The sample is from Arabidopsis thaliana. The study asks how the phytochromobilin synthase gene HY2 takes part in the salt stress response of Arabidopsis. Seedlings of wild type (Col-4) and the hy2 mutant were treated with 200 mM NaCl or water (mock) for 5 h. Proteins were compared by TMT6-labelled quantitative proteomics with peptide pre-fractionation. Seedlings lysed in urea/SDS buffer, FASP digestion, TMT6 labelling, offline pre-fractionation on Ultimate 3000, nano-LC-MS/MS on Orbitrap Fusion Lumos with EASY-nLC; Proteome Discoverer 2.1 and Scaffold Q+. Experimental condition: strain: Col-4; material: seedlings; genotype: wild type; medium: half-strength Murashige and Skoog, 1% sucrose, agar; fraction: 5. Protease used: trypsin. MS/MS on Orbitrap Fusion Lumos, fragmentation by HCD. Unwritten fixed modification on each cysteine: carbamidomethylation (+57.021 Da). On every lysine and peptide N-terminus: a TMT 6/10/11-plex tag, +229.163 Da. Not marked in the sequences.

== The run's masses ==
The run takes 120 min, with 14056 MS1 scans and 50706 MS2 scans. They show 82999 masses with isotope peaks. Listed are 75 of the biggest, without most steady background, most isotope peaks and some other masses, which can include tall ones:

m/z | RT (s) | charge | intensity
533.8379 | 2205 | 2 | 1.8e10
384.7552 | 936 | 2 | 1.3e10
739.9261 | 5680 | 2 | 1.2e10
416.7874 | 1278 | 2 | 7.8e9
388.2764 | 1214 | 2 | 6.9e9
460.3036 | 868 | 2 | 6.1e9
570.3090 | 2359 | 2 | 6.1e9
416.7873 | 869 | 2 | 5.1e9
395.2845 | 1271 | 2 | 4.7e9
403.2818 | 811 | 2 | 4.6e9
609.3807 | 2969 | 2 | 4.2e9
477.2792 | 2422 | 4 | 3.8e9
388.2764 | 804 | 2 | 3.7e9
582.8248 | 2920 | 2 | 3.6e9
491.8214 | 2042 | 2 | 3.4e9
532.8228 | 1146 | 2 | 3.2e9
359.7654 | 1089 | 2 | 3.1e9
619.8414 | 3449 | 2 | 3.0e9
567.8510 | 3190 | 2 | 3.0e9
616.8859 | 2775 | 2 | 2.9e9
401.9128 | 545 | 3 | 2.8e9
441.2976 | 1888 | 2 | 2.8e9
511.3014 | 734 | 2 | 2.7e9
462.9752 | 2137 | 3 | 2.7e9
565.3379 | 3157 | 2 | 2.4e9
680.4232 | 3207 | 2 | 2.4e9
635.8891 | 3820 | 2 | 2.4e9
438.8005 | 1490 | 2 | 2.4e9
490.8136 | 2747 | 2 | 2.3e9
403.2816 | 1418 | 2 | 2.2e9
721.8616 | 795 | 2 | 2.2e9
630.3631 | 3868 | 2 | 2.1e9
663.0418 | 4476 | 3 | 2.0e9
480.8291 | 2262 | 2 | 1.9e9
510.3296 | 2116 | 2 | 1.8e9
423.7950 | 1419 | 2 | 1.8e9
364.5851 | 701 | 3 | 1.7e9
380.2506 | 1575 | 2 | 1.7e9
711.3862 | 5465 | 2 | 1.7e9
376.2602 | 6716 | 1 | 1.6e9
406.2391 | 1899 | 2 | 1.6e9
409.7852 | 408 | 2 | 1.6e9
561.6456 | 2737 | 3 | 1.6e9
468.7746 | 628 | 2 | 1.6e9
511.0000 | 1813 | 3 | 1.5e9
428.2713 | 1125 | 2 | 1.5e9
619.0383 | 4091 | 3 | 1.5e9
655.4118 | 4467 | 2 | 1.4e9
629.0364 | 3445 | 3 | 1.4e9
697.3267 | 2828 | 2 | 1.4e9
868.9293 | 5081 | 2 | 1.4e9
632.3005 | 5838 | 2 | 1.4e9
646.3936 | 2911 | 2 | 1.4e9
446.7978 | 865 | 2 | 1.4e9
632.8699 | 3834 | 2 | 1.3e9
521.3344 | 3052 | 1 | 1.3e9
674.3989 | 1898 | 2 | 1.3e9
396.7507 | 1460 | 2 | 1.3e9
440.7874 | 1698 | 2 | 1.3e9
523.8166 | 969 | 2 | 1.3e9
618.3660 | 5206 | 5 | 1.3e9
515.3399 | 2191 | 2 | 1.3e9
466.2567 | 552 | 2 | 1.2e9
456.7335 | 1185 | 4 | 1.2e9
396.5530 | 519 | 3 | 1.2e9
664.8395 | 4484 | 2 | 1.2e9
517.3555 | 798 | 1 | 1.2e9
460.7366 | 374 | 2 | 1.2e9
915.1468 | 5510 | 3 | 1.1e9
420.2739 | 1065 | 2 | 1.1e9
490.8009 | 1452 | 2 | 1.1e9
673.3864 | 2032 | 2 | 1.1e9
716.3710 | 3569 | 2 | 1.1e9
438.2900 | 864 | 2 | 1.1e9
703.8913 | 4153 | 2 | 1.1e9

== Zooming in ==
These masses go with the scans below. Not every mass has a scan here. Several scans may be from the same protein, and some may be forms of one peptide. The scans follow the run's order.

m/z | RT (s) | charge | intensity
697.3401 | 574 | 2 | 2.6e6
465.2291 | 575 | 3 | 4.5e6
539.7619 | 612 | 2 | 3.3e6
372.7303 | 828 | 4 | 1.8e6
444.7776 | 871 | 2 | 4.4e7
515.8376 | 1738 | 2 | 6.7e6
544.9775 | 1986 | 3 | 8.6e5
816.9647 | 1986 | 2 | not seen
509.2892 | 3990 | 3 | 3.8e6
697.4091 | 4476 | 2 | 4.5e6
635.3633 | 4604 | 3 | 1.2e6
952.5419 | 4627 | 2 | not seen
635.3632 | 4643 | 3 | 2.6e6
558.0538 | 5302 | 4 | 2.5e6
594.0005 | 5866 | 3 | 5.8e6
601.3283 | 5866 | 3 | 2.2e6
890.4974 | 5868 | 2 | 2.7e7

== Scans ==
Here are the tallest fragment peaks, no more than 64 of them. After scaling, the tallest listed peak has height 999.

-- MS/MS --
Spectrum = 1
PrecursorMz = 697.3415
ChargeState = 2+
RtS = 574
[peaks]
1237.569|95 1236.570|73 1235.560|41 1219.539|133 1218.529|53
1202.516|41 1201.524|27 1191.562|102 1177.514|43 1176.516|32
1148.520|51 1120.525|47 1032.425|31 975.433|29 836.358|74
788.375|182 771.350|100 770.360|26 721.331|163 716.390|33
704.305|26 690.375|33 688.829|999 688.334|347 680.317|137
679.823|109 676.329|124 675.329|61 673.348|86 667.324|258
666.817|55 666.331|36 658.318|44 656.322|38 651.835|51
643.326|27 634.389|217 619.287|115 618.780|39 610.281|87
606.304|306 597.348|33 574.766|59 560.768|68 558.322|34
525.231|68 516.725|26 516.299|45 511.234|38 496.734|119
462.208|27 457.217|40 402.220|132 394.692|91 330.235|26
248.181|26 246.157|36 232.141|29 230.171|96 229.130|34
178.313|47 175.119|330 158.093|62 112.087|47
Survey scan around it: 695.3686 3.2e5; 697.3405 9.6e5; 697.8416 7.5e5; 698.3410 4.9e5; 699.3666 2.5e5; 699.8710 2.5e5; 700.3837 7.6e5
Proposed peptide: GDRDDCTVAR
How sure: 99%
Could also be: none
From: Probable carotenoid cleavage dioxygenase 4, chloroplastic (CCD4, O49675)
Matched peaks: 175.119 y1, 246.157 y2, 606.304 y5, 721.331 y6, 836.358 y7, 496.734 y8^2, 402.220 b2, 558.322 b3, 673.348 b4, 788.375 b5, 394.692 b5^2, 525.231 b7^2, 1148.520 b8, 574.766 b8^2, 610.281 b9^2, 158.093 y1-NH3, 229.130 y2-NH3, 704.305 y6-NH3, 975.433 y8-NH3, 656.322 b4-NH3, 770.360 b5-H2O, 771.350 b5-NH3, 1032.425 b7-NH3, 1120.525 a8, 688.334 precursor-H2O^2, 688.829 precursor-NH3^2, 112.087 imm(R-NH3), 230.171 cleaved tag

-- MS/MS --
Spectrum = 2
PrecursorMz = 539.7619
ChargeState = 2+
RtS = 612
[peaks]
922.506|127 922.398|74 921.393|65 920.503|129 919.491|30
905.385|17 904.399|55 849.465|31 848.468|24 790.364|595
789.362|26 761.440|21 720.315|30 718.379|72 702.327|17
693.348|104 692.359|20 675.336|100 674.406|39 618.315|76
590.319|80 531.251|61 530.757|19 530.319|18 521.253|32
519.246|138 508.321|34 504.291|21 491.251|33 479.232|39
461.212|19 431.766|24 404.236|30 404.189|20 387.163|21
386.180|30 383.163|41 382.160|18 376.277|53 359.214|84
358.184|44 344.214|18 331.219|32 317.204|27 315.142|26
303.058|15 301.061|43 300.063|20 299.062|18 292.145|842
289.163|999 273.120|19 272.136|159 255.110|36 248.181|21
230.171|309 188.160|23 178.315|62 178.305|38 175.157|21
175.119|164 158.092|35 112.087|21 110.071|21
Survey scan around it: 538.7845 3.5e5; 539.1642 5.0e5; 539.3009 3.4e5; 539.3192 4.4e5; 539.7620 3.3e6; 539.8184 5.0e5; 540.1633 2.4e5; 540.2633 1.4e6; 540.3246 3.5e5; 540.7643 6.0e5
Proposed peptide: ECVGN[Deamidated]NR
How sure: 99%
Could also be: none
From: 4-hydroxy-tetrahydrodipicolinate synthase 1, chloroplastic (DHDPS1, Q9LZX6)
Matched peaks: 175.119 y1, 289.163 y2, 404.189 y3, 461.212 y4, 720.315 y6, 359.214 b1, 519.246 b2, 618.315 b3, 675.336 b4, 790.364 b5, 904.399 b6, 158.092 y1-NH3, 272.136 y2-NH3, 386.180 y3-H2O, 387.163 y3-NH3, 331.219 a1, 491.251 a2, 590.319 a3, 530.757 precursor-H2O^2, 531.251 precursor-NH3^2, 112.087 imm(R-NH3), 230.171 cleaved tag

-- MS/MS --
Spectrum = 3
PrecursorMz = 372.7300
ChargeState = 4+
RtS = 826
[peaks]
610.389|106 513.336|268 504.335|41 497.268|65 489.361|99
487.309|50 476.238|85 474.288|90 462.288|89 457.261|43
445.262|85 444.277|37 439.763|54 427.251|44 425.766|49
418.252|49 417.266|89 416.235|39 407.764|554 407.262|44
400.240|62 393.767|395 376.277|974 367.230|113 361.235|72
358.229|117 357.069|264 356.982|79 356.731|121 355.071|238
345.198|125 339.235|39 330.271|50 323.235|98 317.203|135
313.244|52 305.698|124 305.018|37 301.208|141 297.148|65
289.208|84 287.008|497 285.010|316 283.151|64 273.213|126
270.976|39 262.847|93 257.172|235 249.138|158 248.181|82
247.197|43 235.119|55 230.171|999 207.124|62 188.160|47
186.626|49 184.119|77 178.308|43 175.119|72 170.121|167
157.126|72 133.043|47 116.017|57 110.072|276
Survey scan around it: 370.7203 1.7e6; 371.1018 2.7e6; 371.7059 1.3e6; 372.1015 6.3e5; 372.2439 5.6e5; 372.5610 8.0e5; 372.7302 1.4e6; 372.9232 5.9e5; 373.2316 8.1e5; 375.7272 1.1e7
Proposed peptide: SM[Oxidation]GKPHK
How sure: 45%
Could also be: none
From: Uncharacterized protein At5g10460 (At5g10460, Q8RXZ5), if the peptide is right
Matched peaks: 376.277 y1, 513.336 y2, 257.172 y2^2, 610.389 y3, 305.698 y3^2, 317.203 b1, 439.763 b4^2, 400.240 b2-CH4SO, 457.261 b3-CH4SO, 289.208 a1, 356.731 precursor-CH4SO^4, 110.072 imm(H), 230.171 cleaved tag, 356.982 precursor-CH4SO^4 iso1

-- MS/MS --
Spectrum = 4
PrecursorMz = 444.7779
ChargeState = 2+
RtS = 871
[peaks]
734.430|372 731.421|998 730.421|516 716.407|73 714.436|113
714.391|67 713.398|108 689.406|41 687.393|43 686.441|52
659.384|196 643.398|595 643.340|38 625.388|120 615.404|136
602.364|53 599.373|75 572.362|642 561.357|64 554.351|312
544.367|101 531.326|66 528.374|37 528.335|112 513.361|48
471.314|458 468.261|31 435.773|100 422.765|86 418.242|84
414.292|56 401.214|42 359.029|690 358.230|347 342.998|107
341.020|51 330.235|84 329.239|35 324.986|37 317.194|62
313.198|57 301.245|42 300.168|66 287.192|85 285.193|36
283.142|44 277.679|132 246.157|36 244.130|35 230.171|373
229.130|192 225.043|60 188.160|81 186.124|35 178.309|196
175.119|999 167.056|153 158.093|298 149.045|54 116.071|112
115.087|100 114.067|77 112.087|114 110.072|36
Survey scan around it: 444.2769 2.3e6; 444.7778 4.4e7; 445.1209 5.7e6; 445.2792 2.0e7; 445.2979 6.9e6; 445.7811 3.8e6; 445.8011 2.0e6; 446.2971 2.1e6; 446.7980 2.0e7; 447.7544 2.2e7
Proposed peptide: GALTAAR
How sure: 99%
Could also be: none
From: Probable carotenoid cleavage dioxygenase 4, chloroplastic (CCD4, O49675)
Matched peaks: 175.119 y1, 246.157 y2, 317.194 y3, 418.242 y4, 531.326 y5, 602.364 y6, 287.192 b1, 358.230 b2, 471.314 b3, 572.362 b4, 643.398 b5, 714.436 b6, 158.093 y1-NH3, 229.130 y2-NH3, 300.168 y3-NH3, 401.214 y4-NH3, 554.351 b4-H2O, 625.388 b5-H2O, 330.235 a2, 544.367 a4, 615.404 a5, 686.441 a6, 435.773 precursor-H2O^2, 244.130 TAA internal, 112.087 imm(R-NH3), 230.171 cleaved tag

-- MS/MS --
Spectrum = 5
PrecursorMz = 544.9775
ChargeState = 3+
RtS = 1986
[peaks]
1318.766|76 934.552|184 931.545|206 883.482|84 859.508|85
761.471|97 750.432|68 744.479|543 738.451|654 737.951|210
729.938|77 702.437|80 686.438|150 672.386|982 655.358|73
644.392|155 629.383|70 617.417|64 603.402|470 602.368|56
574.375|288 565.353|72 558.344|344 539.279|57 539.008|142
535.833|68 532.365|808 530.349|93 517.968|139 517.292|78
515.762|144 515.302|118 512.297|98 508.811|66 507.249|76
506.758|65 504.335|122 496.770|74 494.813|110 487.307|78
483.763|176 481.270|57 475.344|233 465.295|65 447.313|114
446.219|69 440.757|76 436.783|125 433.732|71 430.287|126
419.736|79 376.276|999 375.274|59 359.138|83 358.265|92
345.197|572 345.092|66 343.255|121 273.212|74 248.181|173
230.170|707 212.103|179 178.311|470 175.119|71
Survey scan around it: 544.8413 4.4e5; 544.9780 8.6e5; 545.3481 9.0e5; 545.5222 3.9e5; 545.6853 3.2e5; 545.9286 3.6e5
Proposed peptide: LSQNPNM[Oxidation]AGVK
How sure: 99%
Could also be: none
From: 4-hydroxy-tetrahydrodipicolinate synthase 1, chloroplastic (DHDPS1, Q9LZX6)
Matched peaks: 376.276 y1, 475.344 y2, 532.365 y3, 603.402 y4, 750.432 y5, 481.270 y7^2, 343.255 b1, 430.287 b2, 558.344 b3, 672.386 b4, 883.482 b6, 358.265 y1-H2O, 686.438 y5-CH4SO, 655.358 b4-NH3, 530.349 a3, 644.392 a4, 359.138 PNM[Oxidation] internal, 230.170 cleaved tag

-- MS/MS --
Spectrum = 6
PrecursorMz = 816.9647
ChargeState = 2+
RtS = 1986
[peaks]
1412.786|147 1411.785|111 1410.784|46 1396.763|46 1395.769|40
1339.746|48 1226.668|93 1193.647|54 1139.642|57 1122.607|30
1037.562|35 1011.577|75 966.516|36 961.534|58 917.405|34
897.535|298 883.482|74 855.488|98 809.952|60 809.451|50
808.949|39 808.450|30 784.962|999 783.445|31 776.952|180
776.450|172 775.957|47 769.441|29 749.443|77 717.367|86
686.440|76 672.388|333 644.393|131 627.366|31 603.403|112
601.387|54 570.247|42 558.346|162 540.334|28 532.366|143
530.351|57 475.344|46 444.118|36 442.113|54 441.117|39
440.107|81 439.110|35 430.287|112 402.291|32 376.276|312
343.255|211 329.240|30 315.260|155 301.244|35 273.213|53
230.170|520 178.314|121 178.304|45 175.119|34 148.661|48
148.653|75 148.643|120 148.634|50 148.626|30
Same neutral mass as scan 5, at another charge and at about the same time. Recurring here: scan 5's b2, b3, b4, b6, y1, y2, y3 and y4.
Proposed peptide: LSQNPNM[Oxidation]AGVK
How sure: 99%
Could also be: none
From: 4-hydroxy-tetrahydrodipicolinate synthase 1, chloroplastic (DHDPS1, Q9LZX6)
Matched peaks: 376.276 y1, 475.344 y2, 532.366 y3, 603.403 y4, 961.534 y7, 343.255 b1, 430.287 b2, 558.346 b3, 672.388 b4, 769.441 b5, 883.482 b6, 686.440 y5-CH4SO, 897.535 y7-CH4SO, 1011.577 y8-CH4SO, 1139.642 y9-CH4SO, 1226.668 y10-CH4SO, 540.334 b3-H2O, 966.516 b7-CH4SO, 1037.562 b8-CH4SO, 1193.647 b10-CH4SO, 315.260 a1, 402.291 a2, 530.351 a3, 644.393 a4, 855.488 a6, 784.962 precursor-CH4SO^2, 808.450 precursor-NH3^2, 230.170 cleaved tag, 808.949 precursor-NH3^2 iso1, 809.451 precursor-NH3^2 iso2, 809.952 precursor-NH3^2 iso3

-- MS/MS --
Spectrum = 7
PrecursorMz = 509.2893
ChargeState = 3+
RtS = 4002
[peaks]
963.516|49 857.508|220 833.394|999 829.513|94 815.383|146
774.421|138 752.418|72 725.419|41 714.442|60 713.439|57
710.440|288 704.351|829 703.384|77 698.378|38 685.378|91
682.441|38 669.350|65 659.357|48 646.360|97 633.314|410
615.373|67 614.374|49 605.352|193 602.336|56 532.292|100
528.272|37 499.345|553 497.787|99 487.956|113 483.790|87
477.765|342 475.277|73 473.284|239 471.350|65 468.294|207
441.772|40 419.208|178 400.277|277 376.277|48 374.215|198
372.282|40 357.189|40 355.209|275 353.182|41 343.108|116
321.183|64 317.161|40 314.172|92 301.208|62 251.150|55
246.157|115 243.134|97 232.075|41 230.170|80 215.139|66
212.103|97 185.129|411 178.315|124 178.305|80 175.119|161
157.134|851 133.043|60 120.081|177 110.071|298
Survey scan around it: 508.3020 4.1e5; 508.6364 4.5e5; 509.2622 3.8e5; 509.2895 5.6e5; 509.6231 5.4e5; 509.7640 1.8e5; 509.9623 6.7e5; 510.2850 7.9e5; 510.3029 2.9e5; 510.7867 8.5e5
Proposed peptide: AVVPNFHLPM[Oxidation]R
How sure: 98%
Could also be: none
From: 4-hydroxy-tetrahydrodipicolinate synthase 1, chloroplastic (DHDPS1, Q9LZX6) (or a close relative)
Matched peaks: 175.119 y1, 419.208 y3, 532.292 y4, 669.350 y5, 301.208 b1, 400.277 b2, 499.345 b3, 710.440 b5, 857.508 b6, 497.787 b7^2, 355.209 y3-CH4SO, 468.294 y4-CH4SO, 605.352 y5-CH4SO, 752.418 y6-CH4SO, 963.516 y8-CH4SO, 372.282 a2, 471.350 a3, 682.441 a5, 829.513 a6, 487.956 precursor-CH4SO^3, 110.071 imm(H), 120.081 imm(F), 230.170 cleaved tag

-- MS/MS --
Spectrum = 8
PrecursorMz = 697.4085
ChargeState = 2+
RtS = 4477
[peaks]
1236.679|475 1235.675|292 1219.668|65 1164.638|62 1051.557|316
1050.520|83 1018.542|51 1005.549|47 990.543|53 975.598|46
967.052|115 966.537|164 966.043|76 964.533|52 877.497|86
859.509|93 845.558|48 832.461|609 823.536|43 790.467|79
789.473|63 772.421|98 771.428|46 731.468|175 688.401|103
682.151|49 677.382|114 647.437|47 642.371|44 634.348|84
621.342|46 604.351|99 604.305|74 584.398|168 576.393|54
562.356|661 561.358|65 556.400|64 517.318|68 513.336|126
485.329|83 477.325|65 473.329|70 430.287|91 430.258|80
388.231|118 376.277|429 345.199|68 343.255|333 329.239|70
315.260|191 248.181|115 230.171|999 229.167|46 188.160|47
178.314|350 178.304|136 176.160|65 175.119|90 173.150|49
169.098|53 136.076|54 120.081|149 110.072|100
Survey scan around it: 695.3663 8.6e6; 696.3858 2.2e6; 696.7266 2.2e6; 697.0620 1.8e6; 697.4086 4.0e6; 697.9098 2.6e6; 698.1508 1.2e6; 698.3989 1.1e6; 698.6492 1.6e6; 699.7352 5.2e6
Proposed peptide: LSSEDRTK
How sure: 65%
Could also be: none
From: BTB/POZ domain-containing protein At3g19850 (At3g19850, Q9LT24), if the peptide is right
Matched peaks: 376.277 y1, 477.325 y2, 877.497 y5, 964.533 y6, 1051.557 y7, 343.255 b1, 430.287 b2, 517.318 b3, 1018.542 b7, 315.260 a1, 990.543 a7, 688.401 precursor-H2O^2, 230.171 cleaved tag

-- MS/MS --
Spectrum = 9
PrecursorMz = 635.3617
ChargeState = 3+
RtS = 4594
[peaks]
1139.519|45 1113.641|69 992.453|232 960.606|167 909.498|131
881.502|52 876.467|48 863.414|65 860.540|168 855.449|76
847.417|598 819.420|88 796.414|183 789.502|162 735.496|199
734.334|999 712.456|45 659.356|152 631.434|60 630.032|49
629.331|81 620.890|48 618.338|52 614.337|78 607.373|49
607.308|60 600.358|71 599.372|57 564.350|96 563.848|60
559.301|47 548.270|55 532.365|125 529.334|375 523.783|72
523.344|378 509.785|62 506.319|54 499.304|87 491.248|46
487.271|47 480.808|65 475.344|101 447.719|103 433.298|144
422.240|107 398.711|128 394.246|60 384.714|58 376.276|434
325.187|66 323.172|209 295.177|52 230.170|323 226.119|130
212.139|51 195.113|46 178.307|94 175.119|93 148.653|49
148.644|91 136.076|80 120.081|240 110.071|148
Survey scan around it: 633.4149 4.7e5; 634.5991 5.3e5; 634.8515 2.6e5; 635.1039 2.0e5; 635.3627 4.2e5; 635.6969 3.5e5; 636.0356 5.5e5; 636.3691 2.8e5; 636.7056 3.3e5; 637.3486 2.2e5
Proposed peptide: TCQDIPPQVIFK
How sure: 99%
Could also be: none
From: 4-hydroxy-tetrahydrodipicolinate synthase 1, chloroplastic (DHDPS1, Q9LZX6)
Matched peaks: 376.276 y1, 523.344 y2, 735.496 y4, 960.606 y6, 480.808 y6^2, 529.334 y7^2, 491.248 b2, 734.334 b4, 847.417 b5, 506.319 y2-NH3, 819.420 a5, 195.113 PP internal, 226.119 PQ internal, 323.172 PPQ internal, 325.187 PQV internal, 422.240 PPQV internal, 120.081 imm(F), 230.170 cleaved tag
Apparently also in the isolation window: LSGGDHIHAGTVVGK (3+, m/z 636.04): 433.298 y2, 532.365 y3, 631.434 y4, 659.356 b5, 789.502 y6, 796.414 b6, 860.540 y7, 909.498 b7

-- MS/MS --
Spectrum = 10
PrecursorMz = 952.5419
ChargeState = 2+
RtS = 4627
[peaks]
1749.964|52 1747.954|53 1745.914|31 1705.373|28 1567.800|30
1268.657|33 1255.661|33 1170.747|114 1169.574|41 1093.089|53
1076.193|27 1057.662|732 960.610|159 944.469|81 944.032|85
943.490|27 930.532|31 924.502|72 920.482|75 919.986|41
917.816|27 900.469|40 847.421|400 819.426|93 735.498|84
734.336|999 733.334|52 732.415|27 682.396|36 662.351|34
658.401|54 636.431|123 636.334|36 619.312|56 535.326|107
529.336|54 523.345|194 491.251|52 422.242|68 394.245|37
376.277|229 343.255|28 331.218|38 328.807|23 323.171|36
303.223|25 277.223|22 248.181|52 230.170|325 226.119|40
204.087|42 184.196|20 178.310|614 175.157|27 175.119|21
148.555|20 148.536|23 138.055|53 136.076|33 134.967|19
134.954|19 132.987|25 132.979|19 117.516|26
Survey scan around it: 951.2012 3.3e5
Same neutral mass as scan 9, in a different charge state. The peaks in common include that scan's b2, b4, b5, y1, y2, y4, y6 and y7^2.
Proposed peptide: TCQDIPPQVIFK
How sure: 99%
Could also be: none
From: 4-hydroxy-tetrahydrodipicolinate synthase 1, chloroplastic (DHDPS1, Q9LZX6)
Matched peaks: 376.277 y1, 523.345 y2, 636.431 y3, 735.498 y4, 960.610 y6, 1057.662 y7, 529.336 y7^2, 1170.747 y8, 331.218 b1, 491.251 b2, 619.312 b3, 734.336 b4, 847.421 b5, 944.469 b6, 1268.657 b9, 303.223 a1, 819.426 a5, 944.032 precursor-NH3^2, 226.119 PQ internal, 323.171 PPQ internal, 422.242 PPQV internal, 535.326 PPQVI internal, 682.396 PPQVIF internal, 230.170 cleaved tag

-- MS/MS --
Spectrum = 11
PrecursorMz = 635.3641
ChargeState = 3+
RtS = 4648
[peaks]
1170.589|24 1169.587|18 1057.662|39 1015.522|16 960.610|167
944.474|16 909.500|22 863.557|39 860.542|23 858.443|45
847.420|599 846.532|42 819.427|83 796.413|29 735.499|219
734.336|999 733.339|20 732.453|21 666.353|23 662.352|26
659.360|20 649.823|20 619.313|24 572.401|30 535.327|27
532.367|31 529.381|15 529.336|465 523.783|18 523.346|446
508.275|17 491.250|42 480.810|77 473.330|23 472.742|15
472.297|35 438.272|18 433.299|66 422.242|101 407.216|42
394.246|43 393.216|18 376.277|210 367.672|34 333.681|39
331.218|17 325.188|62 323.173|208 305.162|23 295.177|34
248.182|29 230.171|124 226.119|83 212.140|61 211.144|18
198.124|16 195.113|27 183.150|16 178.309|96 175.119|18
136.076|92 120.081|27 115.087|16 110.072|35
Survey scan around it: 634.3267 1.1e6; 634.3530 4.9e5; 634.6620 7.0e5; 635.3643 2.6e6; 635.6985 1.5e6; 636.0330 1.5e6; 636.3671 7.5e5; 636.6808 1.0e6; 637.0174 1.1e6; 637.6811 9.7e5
The same neutral mass as scan 10, at another charge and at about the same time. Shared peaks include that scan's b5, b6, y1, y2, y4, y6, y7 and y7^2.
Proposed peptide: TCQDIPPQVIFK
How sure: 99%
Could also be: none
From: 4-hydroxy-tetrahydrodipicolinate synthase 1, chloroplastic (DHDPS1, Q9LZX6)
Matched peaks: 376.277 y1, 523.346 y2, 735.499 y4, 863.557 y5, 960.610 y6, 480.810 y6^2, 1057.662 y7, 529.336 y7^2, 331.218 b1, 491.250 b2, 619.313 b3, 734.336 b4, 847.420 b5, 944.474 b6, 1169.587 b8, 846.532 y5-NH3, 472.297 y6-NH3^2, 819.427 a5, 183.150 IP-CO internal, 195.113 PP internal, 198.124 PQ-CO internal, 211.144 IP internal, 226.119 PQ internal, 323.173 PPQ internal, 325.188 PQV internal, 422.242 PPQV internal, 438.272 PQVI internal, 535.327 PPQVI internal, 120.081 imm(F), 230.171 cleaved tag, 1170.589 b8 iso1

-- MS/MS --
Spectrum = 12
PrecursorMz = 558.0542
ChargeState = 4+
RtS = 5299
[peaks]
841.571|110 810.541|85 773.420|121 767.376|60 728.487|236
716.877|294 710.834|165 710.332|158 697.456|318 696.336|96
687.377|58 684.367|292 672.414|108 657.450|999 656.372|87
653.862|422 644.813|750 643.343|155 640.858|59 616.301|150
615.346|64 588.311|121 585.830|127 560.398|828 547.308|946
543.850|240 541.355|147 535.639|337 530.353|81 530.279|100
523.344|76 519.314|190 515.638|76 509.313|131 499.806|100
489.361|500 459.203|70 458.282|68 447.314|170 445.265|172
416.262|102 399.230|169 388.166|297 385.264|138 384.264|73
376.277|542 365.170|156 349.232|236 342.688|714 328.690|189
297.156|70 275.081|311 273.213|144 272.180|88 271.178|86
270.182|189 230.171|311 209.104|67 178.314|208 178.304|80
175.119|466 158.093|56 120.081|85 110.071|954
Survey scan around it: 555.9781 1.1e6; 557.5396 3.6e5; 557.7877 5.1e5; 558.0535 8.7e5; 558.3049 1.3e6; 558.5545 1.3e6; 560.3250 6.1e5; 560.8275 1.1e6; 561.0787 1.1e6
Proposed peptide: GPYHLFDGDGMLHAIK
How sure: 99%
Could also be: none
From: Probable carotenoid cleavage dioxygenase 4, chloroplastic (CCD4, O49675)
Matched peaks: 376.277 y1, 489.361 y2, 560.398 y3, 697.456 y4, 349.232 y4^2, 810.541 y5, 499.806 y7^2, 585.830 y9^2, 643.343 y10^2, 716.877 y11^2, 773.420 y12^2, 547.308 b3, 684.367 b4, 342.688 b4^2, 399.230 b5^2, 530.279 b7^2, 616.301 b9^2, 644.813 b10^2, 710.332 b11^2, 519.314 a3, 656.372 a4, 209.104 HA internal, 110.071 imm(H), 120.081 imm(F), 230.171 cleaved tag, 710.834 b11^2 iso1

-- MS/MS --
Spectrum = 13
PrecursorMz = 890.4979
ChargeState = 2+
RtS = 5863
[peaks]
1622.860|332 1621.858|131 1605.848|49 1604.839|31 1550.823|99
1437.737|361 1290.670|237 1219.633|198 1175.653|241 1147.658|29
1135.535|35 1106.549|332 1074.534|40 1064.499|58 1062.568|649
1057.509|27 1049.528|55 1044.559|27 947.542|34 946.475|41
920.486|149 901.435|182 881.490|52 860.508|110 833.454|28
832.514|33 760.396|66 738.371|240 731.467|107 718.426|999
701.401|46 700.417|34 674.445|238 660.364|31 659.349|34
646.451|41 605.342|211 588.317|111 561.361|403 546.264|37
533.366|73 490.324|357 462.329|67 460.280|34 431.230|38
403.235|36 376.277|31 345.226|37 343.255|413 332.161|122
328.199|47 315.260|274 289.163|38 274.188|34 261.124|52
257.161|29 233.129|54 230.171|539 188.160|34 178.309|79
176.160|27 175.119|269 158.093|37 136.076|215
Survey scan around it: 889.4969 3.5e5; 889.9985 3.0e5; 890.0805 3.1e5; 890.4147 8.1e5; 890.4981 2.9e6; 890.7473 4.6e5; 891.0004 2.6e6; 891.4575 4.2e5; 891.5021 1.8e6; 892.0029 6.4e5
Proposed peptide: LFALGESDLPYAVR
How sure: 99%
Could also be: none
From: Probable carotenoid cleavage dioxygenase 4, chloroplastic (CCD4, O49675)
Matched peaks: 175.119 y1, 274.188 y2, 345.226 y3, 605.342 y5, 718.426 y6, 833.454 y7, 920.486 y8, 1049.528 y9, 1106.549 y10, 1219.633 y11, 1290.670 y12, 1437.737 y13, 343.255 b1, 490.324 b2, 561.361 b3, 674.445 b4, 731.467 b5, 860.508 b6, 947.542 b7, 1062.568 b8, 1175.653 b9, 158.093 y1-NH3, 257.161 y2-NH3, 328.199 y3-NH3, 588.317 y5-NH3, 701.401 y6-NH3, 1044.559 b8-H2O, 315.260 a1, 462.329 a2, 533.366 a3, 646.451 a4, 832.514 a6, 1147.658 a9, 881.490 precursor-H2O^2, 233.129 PY-CO internal, 261.124 PY internal, 332.161 PYA internal, 431.230 PYAV internal, 136.076 imm(Y), 230.171 cleaved tag

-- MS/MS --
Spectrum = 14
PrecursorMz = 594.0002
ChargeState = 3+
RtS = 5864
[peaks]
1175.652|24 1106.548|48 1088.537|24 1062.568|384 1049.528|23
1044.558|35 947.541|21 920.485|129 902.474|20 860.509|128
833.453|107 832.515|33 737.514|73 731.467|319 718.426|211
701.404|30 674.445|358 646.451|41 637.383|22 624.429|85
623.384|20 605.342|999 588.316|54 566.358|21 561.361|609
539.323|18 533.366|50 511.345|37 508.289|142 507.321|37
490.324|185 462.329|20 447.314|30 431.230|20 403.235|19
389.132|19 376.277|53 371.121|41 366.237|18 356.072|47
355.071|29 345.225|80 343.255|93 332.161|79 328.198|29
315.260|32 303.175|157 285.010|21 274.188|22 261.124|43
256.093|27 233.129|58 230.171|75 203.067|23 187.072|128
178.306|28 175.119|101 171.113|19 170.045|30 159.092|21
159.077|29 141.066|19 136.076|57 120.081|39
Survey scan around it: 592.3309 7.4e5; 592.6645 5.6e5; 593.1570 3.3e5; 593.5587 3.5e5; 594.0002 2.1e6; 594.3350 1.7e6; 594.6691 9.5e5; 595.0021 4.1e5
Same neutral mass as scan 13, in a different charge state and at about the same time. Recurring here: scan 13's y2, y3, y5, y6, y7, y8, y9 and y10.
Proposed peptide: LFALGESDLPYAVR
How sure: 99%
Could also be: none
From: Probable carotenoid cleavage dioxygenase 4, chloroplastic (CCD4, O49675)
Matched peaks: 175.119 y1, 274.188 y2, 345.225 y3, 508.289 y4, 605.342 y5, 303.175 y5^2, 718.426 y6, 833.453 y7, 920.485 y8, 1049.528 y9, 1106.548 y10, 343.255 b1, 490.324 b2, 561.361 b3, 674.445 b4, 731.467 b5, 860.509 b6, 947.541 b7, 1062.568 b8, 1175.652 b9, 328.198 y3-NH3, 701.404 y6-NH3, 902.474 y8-H2O, 1088.537 y10-H2O, 1044.558 b8-H2O, 315.260 a1, 462.329 a2, 533.366 a3, 646.451 a4, 832.515 a6, 159.077 GE-CO internal, 171.113 LG internal, 187.072 GE internal, 203.067 SD internal, 233.129 PY-CO internal, 261.124 PY internal, 332.161 PYA internal, 389.132 GESD internal, 431.230 PYAV internal, 120.081 imm(F), 136.076 imm(Y), 230.171 cleaved tag

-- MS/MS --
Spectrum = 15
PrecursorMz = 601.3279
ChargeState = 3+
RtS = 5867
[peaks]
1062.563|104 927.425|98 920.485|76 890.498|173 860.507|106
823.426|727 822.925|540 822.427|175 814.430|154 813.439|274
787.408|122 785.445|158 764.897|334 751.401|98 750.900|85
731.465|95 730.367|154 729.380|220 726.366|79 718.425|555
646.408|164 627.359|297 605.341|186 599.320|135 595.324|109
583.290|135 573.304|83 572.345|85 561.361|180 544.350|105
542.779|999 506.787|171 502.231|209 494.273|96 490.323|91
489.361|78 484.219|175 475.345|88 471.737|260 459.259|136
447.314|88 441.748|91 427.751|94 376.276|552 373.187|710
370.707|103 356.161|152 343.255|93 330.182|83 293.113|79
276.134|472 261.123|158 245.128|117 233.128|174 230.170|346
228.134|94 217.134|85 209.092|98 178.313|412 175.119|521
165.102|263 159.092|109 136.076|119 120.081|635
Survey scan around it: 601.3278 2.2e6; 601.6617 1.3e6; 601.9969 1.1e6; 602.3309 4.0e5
Proposed peptide: no reliable match

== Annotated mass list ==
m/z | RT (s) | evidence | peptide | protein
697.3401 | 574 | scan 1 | GDRDDCTVAR | CCD4
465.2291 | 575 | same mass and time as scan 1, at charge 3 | GDRDDCTVAR | CCD4
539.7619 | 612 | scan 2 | ECVGN[Deamidated]NR | DHDPS1
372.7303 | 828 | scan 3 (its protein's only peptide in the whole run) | SM[Oxidation]GKPHK (only a guess) | Uncharacterized protein At5g10460 (Q8RXZ5), if the peptide is right (rests on one peptide)
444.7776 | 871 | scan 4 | GALTAAR | CCD4
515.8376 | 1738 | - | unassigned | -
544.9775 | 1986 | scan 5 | LSQNPNM[Oxidation]AGVK | DHDPS1
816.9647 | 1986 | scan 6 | LSQNPNM[Oxidation]AGVK | DHDPS1
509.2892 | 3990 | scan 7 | AVVPNFHLPM[Oxidation]R | DHDPS1 (or a close relative)
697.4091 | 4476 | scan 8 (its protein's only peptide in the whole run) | LSSEDRTK (uncertain) | At3g19850, if the peptide is right (rests on one peptide)
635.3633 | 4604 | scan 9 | TCQDIPPQVIFK | DHDPS1
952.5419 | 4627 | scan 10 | TCQDIPPQVIFK | DHDPS1
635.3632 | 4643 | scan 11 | TCQDIPPQVIFK | DHDPS1
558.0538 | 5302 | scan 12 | GPYHLFDGDGMLHAIK | CCD4
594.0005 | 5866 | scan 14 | LFALGESDLPYAVR | CCD4
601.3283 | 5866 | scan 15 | unassigned | -
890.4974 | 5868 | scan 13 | LFALGESDLPYAVR | CCD4

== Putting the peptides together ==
- Scans 1, 4, 12, 13 and 14: 4 peptides of Probable carotenoid cleavage dioxygenase 4, chloroplastic (CCD4, O49675). These scans cover residues 155-170, 216-222, 248-261 and 502-511 of its 595 residues.
- Scans 2, 5, 6, 7, 9, 10 and 11: 4 peptides of 4-hydroxy-tetrahydrodipicolinate synthase 1, chloroplastic (DHDPS1, Q9LZX6). These scans cover residues 40-50 and 200-229 of its 365 residues. 1 of the peptides could also come from a close relative.